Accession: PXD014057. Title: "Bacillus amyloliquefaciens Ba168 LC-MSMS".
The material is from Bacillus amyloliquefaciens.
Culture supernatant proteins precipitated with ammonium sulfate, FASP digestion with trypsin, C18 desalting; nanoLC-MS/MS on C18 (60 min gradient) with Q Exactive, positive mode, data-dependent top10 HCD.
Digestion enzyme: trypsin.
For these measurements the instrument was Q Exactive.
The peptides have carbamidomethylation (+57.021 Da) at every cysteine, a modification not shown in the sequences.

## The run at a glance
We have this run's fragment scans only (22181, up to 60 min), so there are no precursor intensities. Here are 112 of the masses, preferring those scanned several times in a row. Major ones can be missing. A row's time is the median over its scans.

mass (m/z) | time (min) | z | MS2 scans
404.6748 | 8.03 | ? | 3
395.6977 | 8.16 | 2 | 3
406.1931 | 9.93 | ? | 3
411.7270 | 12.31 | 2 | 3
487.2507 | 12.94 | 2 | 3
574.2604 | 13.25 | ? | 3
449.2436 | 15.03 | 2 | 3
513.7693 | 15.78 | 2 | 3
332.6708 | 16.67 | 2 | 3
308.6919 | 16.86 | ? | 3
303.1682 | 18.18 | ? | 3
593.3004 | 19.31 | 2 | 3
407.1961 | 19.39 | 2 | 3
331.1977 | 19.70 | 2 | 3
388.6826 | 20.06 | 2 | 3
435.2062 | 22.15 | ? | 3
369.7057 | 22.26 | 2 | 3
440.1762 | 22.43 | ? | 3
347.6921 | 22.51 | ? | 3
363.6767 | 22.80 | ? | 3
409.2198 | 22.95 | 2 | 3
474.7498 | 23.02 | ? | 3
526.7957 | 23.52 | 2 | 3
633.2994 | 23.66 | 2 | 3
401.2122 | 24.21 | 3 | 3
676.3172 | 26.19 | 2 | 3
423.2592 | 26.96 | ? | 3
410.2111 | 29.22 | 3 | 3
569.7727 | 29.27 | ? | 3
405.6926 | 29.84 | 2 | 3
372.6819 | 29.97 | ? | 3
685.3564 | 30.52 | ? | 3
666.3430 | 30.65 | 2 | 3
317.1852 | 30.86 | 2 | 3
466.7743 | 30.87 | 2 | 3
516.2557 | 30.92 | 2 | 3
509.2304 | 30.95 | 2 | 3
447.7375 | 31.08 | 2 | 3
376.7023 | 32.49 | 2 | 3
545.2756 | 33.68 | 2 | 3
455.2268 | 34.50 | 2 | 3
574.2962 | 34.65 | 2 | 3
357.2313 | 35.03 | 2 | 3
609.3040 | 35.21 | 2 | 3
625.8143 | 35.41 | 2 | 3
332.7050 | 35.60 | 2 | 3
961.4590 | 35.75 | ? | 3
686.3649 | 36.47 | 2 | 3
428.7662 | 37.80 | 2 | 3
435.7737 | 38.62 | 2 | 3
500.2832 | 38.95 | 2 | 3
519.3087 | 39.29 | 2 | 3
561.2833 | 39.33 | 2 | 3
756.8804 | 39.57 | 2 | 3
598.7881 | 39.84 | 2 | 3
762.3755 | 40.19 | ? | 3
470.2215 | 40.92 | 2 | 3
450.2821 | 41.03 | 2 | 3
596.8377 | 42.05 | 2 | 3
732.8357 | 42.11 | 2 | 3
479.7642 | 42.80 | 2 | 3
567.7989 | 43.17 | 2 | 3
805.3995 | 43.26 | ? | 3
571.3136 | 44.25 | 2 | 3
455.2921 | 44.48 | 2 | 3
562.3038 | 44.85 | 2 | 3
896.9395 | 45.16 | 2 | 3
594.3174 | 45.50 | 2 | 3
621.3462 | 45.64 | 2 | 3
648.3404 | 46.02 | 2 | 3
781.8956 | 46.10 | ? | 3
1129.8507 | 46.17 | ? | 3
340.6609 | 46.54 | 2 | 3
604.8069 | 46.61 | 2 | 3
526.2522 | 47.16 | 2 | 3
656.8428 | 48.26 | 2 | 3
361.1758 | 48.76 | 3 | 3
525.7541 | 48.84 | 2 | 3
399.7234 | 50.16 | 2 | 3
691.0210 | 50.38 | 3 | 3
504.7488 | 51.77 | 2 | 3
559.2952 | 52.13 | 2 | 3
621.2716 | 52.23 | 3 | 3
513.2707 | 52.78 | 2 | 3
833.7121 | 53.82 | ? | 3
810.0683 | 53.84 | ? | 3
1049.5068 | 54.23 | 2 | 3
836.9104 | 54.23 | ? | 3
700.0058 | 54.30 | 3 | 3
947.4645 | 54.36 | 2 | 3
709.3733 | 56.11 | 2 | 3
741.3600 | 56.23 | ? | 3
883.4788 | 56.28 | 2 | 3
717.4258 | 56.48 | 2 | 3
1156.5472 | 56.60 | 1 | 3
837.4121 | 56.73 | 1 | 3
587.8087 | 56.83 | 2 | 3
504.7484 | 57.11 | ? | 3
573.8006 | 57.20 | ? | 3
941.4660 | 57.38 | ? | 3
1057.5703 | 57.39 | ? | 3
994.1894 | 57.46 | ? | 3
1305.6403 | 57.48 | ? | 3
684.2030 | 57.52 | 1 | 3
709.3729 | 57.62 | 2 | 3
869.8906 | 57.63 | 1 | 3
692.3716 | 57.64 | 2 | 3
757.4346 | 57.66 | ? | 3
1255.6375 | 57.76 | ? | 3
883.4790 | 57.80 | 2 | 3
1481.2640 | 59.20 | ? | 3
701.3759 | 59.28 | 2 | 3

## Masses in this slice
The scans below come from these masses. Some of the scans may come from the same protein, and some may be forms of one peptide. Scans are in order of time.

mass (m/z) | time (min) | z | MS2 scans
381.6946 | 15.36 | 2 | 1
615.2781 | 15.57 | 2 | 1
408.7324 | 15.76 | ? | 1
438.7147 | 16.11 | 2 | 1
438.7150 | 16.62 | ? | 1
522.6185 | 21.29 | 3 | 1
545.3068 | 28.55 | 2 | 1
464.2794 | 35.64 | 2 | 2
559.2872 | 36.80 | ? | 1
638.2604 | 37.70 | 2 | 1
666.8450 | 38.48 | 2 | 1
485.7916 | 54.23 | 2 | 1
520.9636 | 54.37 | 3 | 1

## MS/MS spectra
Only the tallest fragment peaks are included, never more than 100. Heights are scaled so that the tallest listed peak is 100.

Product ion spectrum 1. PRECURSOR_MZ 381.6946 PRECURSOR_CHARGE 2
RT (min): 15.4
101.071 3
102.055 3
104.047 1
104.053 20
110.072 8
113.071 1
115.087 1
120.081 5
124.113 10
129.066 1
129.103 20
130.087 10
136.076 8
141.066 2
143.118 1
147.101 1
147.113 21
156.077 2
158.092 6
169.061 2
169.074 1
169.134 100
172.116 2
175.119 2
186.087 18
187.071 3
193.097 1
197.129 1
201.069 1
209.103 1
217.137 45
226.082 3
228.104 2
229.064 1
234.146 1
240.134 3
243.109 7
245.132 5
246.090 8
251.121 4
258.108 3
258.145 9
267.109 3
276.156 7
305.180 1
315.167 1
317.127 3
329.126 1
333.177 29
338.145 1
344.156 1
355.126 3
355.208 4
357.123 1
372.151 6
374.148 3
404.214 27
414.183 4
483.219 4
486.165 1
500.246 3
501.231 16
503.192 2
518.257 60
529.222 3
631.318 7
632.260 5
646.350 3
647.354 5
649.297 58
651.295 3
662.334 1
Candidates:
  LMNAGEK [high, 99%]
From: Pyridoxamine 5'-phosphate oxidase family protein (PV946_15950, A0AAP3YHH1)
Peak annotations: 101.071 int. AG-CO, 102.055 immonium E, 104.053 immonium M, 129.066 int. AG, 129.103 y1-H2O, 130.087 y1-NH3, 147.113 y1, 158.092 int. NA-CO, 169.061 int. GE-H2O, 186.087 int. NA, 187.071 int. GE, 217.137 a2, 243.109 int. NAG, 245.132 b2, 246.090 int. MN, 251.121 y5-NH3++, 258.108 int. AGE, 258.145 y2-H2O, 276.156 y2, 315.167 y3-H2O, 317.127 int. MNA, 333.177 y3, 372.151 int. NAGE, 374.148 int. MNAG, 404.214 y4, 500.246 y5-H2O, 501.231 y5-NH3, 518.257 y5, 649.297 y6

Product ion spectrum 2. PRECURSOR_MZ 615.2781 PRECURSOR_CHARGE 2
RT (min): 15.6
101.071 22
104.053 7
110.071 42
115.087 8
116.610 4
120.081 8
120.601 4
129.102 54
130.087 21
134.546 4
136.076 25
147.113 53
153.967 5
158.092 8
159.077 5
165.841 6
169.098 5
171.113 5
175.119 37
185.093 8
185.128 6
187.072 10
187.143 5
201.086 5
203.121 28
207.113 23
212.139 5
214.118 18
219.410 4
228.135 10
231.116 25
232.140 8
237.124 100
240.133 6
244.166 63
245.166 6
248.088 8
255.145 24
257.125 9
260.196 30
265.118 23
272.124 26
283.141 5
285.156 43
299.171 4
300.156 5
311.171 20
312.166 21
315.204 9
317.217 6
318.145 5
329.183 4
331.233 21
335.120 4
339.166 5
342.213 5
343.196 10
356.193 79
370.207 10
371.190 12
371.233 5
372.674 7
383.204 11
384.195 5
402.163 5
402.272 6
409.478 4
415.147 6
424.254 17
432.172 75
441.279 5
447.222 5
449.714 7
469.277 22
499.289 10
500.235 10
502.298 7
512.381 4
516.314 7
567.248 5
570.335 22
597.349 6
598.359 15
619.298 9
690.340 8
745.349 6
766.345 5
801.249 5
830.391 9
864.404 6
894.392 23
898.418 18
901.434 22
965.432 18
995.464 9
Candidates:
  TYAGM[Oxidation]AATGQDK [high, 99%]
From: Acetylornithine aminotransferase (argD, Q9ZJ10)
Peak annotations: 101.071 immonium Q, 104.053 immonium M, 129.102 y1-H2O, 130.087 y1-NH3, 136.076 immonium Y, 147.113 y1, 237.124 a2, 265.118 b2, 318.145 b3-H2O, 402.163 int. TGQD, 447.222 y4, 619.298 y6, 690.340 y7, 894.392 y9, 901.434 y10-CH4SO, 965.432 y10

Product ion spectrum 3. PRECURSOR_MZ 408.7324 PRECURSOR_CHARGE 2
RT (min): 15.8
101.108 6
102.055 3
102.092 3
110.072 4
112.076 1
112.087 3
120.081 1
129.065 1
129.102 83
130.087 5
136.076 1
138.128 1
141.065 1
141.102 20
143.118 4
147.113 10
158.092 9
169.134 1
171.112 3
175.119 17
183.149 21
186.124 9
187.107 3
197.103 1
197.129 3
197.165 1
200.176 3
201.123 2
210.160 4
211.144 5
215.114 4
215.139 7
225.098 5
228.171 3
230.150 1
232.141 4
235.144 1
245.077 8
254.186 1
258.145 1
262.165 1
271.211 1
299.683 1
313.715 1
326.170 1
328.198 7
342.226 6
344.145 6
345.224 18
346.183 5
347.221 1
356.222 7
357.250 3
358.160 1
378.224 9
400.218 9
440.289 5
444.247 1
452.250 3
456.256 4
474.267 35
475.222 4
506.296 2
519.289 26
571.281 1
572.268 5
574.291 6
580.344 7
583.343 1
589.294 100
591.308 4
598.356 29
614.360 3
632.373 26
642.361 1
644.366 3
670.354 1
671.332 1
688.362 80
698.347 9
Candidates:
  KVDELGR [high, 99%]
From: AbrB family transcriptional regulator (BKP66_02275, A0AAP7NBF5)
Peak annotations: 101.108 a1, 102.055 immonium E, 112.087 immonium R-NH3, 143.118 int. LG-CO, 158.092 y1-NH3, 171.112 int. LG, 175.119 y1, 200.176 a2, 210.160 b2-H2O, 211.144 b2-NH3, 215.114 y2-NH3, 228.171 b2, 232.141 y2, 245.077 int. DE, 326.170 b3-NH3, 328.198 y3-NH3, 344.145 int. VDE, 345.224 y3, 358.160 int. DEL, 400.218 parent-NH3++, 456.256 y4-H2O, 474.267 y4, 571.281 y5-H2O, 572.268 y5-NH3, 589.294 y5, 670.354 y6-H2O, 671.332 y6-NH3, 688.362 y6

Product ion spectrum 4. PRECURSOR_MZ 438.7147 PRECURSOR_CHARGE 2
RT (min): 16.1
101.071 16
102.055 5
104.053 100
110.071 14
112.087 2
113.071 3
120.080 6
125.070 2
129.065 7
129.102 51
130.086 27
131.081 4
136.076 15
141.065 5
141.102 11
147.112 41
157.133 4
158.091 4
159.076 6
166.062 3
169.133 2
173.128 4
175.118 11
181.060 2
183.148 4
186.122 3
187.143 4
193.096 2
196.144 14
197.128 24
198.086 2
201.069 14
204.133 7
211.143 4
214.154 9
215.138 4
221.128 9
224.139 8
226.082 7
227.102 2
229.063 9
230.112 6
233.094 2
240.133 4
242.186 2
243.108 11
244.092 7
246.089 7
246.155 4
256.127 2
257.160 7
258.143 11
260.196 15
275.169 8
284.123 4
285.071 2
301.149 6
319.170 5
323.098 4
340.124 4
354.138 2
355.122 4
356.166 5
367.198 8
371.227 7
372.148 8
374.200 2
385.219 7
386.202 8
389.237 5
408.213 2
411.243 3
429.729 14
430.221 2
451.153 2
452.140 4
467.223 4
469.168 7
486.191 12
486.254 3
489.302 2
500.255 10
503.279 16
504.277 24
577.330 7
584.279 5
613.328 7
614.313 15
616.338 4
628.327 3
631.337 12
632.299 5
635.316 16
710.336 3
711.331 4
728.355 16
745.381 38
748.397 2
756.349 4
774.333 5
Candidates:
  MNQNEIK [high, 99%]
From: Pyridoxamine 5'-phosphate oxidase family protein (PV946_15950, A0AAP3YHH1)
Peak annotations: 101.071 immonium Q, 102.055 immonium E, 104.053 immonium M, 129.102 y1-H2O, 130.086 y1-NH3, 147.112 y1, 229.063 b2-NH3, 242.186 y2-H2O, 246.089 b2, 260.196 y2, 354.138 int. QNE-H2O, 371.227 y3-H2O, 372.148 int. QNE, 389.237 y3, 486.191 int. NQNE, 486.254 y4-NH3, 503.279 y4, 613.328 y5-H2O, 614.313 y5-NH3, 631.337 y5, 728.355 y6-NH3, 745.381 y6

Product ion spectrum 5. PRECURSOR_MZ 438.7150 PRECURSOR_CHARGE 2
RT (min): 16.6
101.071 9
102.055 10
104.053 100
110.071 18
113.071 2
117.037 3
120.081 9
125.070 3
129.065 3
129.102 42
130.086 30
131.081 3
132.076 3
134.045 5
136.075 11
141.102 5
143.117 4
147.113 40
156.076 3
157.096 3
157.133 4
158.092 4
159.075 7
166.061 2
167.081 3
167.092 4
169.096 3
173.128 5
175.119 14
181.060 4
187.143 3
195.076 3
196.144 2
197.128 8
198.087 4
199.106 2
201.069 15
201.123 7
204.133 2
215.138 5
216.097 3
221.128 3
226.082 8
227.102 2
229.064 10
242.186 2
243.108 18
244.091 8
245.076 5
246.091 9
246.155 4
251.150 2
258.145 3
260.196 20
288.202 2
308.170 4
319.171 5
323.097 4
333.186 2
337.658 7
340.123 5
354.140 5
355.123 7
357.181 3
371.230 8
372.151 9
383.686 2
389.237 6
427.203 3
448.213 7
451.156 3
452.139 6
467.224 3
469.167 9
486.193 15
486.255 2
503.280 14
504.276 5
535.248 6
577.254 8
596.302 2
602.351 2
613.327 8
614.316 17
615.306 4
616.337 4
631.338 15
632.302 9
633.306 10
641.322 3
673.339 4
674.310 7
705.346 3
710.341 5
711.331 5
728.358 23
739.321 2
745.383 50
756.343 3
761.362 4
The same precursor as scan 4. The peaks in common include that scan's b2, y1, y2, y3, y4, y5 and y6.
Candidates:
  MNQNEIK [high, 99%]
From: Pyridoxamine 5'-phosphate oxidase family protein (PV946_15950, A0AAP3YHH1)
Peak annotations: 101.071 immonium Q, 102.055 immonium E, 104.053 immonium M, 129.102 y1-H2O, 130.086 y1-NH3, 147.113 y1, 216.097 int. NE-CO, 226.082 int. NE-H2O, 229.064 b2-NH3, 242.186 y2-H2O, 243.108 int. NQ, 244.091 int. NE, 246.091 b2, 260.196 y2, 354.140 int. QNE-H2O, 371.230 y3-H2O, 372.151 int. QNE, 389.237 y3, 486.193 int. NQNE, 486.255 y4-NH3, 503.280 y4, 613.327 y5-H2O, 614.316 y5-NH3, 631.338 y5, 728.358 y6-NH3, 745.383 y6

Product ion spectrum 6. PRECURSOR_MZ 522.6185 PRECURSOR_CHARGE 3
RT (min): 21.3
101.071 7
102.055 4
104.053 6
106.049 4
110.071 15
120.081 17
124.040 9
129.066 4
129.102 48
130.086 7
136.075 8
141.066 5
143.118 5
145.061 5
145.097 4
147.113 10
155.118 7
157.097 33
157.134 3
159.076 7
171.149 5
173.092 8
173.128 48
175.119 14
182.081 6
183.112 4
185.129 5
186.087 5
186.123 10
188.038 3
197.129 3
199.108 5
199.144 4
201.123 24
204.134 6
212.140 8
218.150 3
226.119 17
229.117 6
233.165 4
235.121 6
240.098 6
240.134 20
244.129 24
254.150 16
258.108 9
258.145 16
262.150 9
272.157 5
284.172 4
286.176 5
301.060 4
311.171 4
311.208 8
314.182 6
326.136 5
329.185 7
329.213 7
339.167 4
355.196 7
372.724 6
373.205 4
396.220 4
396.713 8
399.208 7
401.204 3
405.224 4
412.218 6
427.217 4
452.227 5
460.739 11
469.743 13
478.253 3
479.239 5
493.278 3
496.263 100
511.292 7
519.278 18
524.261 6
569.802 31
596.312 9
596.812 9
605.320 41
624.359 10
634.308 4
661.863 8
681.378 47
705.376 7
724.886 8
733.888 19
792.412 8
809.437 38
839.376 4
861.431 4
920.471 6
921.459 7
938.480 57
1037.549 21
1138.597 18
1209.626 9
Candidates:
  VGSLATVEQGKPHSR [high, 99%]
From: Pyridoxamine 5'-phosphate oxidase family protein (PV946_15950, A0AAP3YHH1)
Peak annotations: 101.071 immonium Q, 102.055 immonium E, 110.071 immonium H, 129.102 a2, 145.061 int. GS, 145.097 int. AT-CO, 157.097 b2, 157.134 int. LA-CO, 173.092 int. AT, 173.128 int. SL-CO, 175.119 y1, 183.112 int. SL-H2O, 185.129 int. LA, 186.087 int. QG, 186.123 int. GK, 201.123 int. SL, 226.119 b3-H2O, 229.117 int. VE, 235.121 int. PH, 240.098 int. EQ-H2O, 240.134 int. GSL-H2O, 244.129 b3, 258.108 int. EQ, 258.145 int. GSL, 262.150 y2, 286.176 int. LAT, 314.182 int. QGK, 373.205 int. SLAT, 396.220 y7-H2O++, 396.713 y7-NH3++, 399.208 y3, 401.204 int. ATVE, 405.224 y7++, 460.739 y8-H2O++, 469.743 y8++, 478.253 y4-H2O, 479.239 y4-NH3, 496.263 y4, 511.292 b6-H2O, 519.278 y9++, 569.802 y10++, 596.312 y11-H2O++, 596.812 y11-NH3++, 605.320 y11++, 624.359 y5, 661.863 y12++, 681.378 y6, 705.376 y13++, 724.886 y14-H2O++, 733.888 y14++, 792.412 y7-NH3, 809.437 y7, 920.471 y8-H2O, 921.459 y8-NH3, 938.480 y8, 1037.549 y9, 1138.597 y10, 1209.626 y11

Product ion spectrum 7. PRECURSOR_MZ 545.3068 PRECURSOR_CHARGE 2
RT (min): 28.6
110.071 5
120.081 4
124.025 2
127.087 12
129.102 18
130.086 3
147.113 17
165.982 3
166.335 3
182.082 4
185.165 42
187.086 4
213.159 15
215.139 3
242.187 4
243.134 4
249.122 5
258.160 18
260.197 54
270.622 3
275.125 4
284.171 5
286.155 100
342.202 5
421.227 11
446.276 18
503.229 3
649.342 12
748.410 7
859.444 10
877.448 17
Candidates:
  VLEVLDHHK [high, 99%]
From: Pyridoxamine 5'-phosphate oxidase family protein (PV946_15950, A0AAP3YHH1)
Peak annotations: 110.071 immonium H, 129.102 y1-H2O, 130.086 y1-NH3, 147.113 y1, 185.165 a2, 213.159 b2, 284.171 y2, 342.202 b3, 421.227 y3, 649.342 y5, 748.410 y6, 859.444 y7-H2O, 877.448 y7

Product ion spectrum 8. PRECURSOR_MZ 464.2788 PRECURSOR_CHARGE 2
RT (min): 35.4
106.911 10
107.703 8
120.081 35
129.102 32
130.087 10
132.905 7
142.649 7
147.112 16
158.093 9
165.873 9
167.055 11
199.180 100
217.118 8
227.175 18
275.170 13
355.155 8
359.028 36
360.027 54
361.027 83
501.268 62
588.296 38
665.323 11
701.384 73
Candidates:
  IILSPEGAK [high, 99%]
From: AbrB family transcriptional regulator (BKP66_02275, A0AAP7NBF5)
Peak annotations: 129.102 y1-H2O, 130.087 y1-NH3, 147.112 y1, 199.180 a2, 227.175 b2, 275.170 y3, 501.268 y5, 588.296 y6, 701.384 y7

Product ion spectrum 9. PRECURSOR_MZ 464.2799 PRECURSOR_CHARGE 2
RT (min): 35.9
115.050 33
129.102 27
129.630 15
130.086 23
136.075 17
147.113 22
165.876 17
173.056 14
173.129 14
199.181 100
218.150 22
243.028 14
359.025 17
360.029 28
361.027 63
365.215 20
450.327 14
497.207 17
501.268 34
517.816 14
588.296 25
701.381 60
The same precursor as scan 8. The peaks in common include that scan's y1, y5, y6 and y7.
Candidates:
  IILSPEGAK [high, 99%]
From: AbrB family transcriptional regulator (BKP66_02275, A0AAP7NBF5)
Peak annotations: 129.102 y1-H2O, 130.086 y1-NH3, 147.113 y1, 199.181 a2, 218.150 y2, 501.268 y5, 588.296 y6, 701.381 y7

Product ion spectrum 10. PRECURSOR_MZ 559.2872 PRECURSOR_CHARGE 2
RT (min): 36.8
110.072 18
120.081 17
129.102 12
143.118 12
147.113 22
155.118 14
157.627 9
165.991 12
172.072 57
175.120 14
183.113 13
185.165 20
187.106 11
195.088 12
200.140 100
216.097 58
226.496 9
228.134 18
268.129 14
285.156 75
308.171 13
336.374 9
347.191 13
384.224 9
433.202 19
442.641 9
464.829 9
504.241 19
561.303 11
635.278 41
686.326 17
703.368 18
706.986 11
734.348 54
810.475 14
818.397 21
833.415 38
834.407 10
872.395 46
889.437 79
Candidates:
  NGLVVMANDGK [high, 99%]
From: ABC transporter (BKP66_16230, A0AAP7N6L7)
Peak annotations: 129.102 y1-H2O, 147.113 y1, 172.072 b2, 187.106 y2-NH3, 268.129 b3-NH3, 285.156 b3, 384.224 b4, 433.202 y4, 504.241 y5, 635.278 y6, 734.348 y7, 833.415 y8

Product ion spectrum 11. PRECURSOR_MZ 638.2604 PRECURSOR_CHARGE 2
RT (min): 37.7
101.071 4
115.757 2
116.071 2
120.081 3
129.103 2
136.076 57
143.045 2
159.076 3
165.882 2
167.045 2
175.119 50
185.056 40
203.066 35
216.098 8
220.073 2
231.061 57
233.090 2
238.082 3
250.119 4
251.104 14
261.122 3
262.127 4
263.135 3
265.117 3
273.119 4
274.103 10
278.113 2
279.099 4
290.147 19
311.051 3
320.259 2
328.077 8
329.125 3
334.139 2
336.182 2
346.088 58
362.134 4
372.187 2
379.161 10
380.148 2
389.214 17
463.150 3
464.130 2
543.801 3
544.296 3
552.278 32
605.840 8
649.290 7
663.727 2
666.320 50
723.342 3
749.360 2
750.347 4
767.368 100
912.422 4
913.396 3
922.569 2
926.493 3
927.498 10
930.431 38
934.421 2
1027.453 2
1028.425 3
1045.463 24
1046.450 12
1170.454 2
Candidates:
  DDDYTNYVDR [high, 99%]
From: ABC transporter (BKP66_16230, A0AAP7N6L7)
Peak annotations: 136.076 immonium Y, 175.119 y1, 203.066 a2, 216.098 int. TN, 231.061 b2, 250.119 int. NY-CO, 251.104 int. DY-CO, 265.117 int. YT, 273.119 y2-NH3, 278.113 int. NY, 279.099 int. DY, 290.147 y2, 328.077 b3-H2O, 346.088 b3, 362.134 int. DYT-H2O, 372.187 y3-NH3, 379.161 int. YTN, 380.148 int. DYT, 389.214 y3, 552.278 y4, 649.290 y5-NH3, 666.320 y5, 749.360 y6-H2O, 750.347 y6-NH3, 767.368 y6, 912.422 y7-H2O, 913.396 y7-NH3, 930.431 y7, 1027.453 y8-H2O, 1028.425 y8-NH3, 1045.463 y8

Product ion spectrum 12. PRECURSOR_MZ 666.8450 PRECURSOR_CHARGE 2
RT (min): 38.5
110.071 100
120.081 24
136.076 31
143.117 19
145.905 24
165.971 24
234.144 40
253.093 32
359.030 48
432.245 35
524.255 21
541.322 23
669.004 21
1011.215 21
Candidates:
  HDGLTIYTPTSK [medium, 75%]
From: Pyridoxamine 5'-phosphate oxidase family protein (PV946_15950, A0AAP3YHH1), if the peptide is right
Peak annotations: 110.071 immonium H, 136.076 immonium Y, 234.144 y2, 253.093 b2, 432.245 y4, 524.255 b5

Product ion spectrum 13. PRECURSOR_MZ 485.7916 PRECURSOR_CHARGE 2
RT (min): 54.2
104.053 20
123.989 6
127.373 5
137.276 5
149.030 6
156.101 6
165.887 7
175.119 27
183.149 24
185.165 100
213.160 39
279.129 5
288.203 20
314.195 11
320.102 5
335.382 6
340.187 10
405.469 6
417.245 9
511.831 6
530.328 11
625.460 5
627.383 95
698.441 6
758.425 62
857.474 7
Candidates:
  IVMPIELR [high, 99%]
From: AbrB family transcriptional regulator (BKP66_02275, A0AAP7NBF5)
Peak annotations: 104.053 immonium M, 175.119 y1, 185.165 a2, 213.160 b2, 288.203 y2, 314.195 y5++, 340.187 int. PIE, 417.245 y3, 530.328 y4, 627.383 y5, 758.425 y6

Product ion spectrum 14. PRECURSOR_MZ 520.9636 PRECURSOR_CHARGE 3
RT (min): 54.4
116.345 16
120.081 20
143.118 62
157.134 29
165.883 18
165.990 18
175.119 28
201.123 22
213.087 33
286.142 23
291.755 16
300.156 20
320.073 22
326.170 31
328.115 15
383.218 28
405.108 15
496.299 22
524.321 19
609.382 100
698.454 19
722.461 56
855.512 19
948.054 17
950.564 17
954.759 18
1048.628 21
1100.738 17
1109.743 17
Candidates:
  VADIDPDLIIIAHR [high, 99%]
From: ABC transporter (BKP66_16230, A0AAP7N6L7)
Peak annotations: 143.118 a2, 175.119 y1, 213.087 int. DP, 286.142 b3, 300.156 int. ADI, 326.170 int. IDP, 328.115 int. DPD, 383.218 y3, 496.299 y4, 524.321 y9++, 609.382 y5, 722.461 y6, 950.564 y8

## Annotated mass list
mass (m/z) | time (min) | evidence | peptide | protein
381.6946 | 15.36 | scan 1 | LMNAGEK | Pyridoxamine 5'-phosphate oxidase family protein (A0AAP3YHH1)
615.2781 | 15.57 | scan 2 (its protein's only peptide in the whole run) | TYAGM[Oxidation]AATGQDK | argD (rests on one peptide)
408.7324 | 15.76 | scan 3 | KVDELGR | AbrB family transcriptional regulator (A0AAP7NBF5)
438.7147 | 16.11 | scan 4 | MNQNEIK | Pyridoxamine 5'-phosphate oxidase family protein (A0AAP3YHH1)
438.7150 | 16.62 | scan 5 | MNQNEIK | Pyridoxamine 5'-phosphate oxidase family protein (A0AAP3YHH1)
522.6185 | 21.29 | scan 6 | VGSLATVEQGKPHSR | Pyridoxamine 5'-phosphate oxidase family protein (A0AAP3YHH1)
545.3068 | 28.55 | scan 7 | VLEVLDHHK | Pyridoxamine 5'-phosphate oxidase family protein (A0AAP3YHH1)
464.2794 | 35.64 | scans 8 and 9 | IILSPEGAK | AbrB family transcriptional regulator (A0AAP7NBF5)
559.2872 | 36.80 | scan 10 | NGLVVMANDGK | ABC transporter (A0AAP7N6L7)
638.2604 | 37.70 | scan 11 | DDDYTNYVDR | ABC transporter (A0AAP7N6L7)
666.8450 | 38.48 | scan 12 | HDGLTIYTPTSK (uncertain) | Pyridoxamine 5'-phosphate oxidase family protein (A0AAP3YHH1), if the peptide is right
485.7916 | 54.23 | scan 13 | IVMPIELR | AbrB family transcriptional regulator (A0AAP7NBF5)
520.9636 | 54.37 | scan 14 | VADIDPDLIIIAHR | ABC transporter (A0AAP7N6L7)

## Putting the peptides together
- Scans 1, 4, 5, 6 and 7: 4 peptides of Pyridoxamine 5'-phosphate oxidase family protein (PV946_15950, A0AAP3YHH1). These scans cover residues 1-7, 10-33 and 127-133 of its 140 residues. Scan 12 may belong here too.
- Scans 3, 8, 9 and 13: 3 peptides of AbrB family transcriptional regulator (BKP66_02275, A0AAP7NBF5). These scans cover residues 9-23 and 72-80 of its 94 residues.
- Scans 10, 11 and 14: 3 peptides of ABC transporter (BKP66_16230, A0AAP7N6L7). These scans cover residues 108-121, 139-148 and 190-200 of its 314 residues.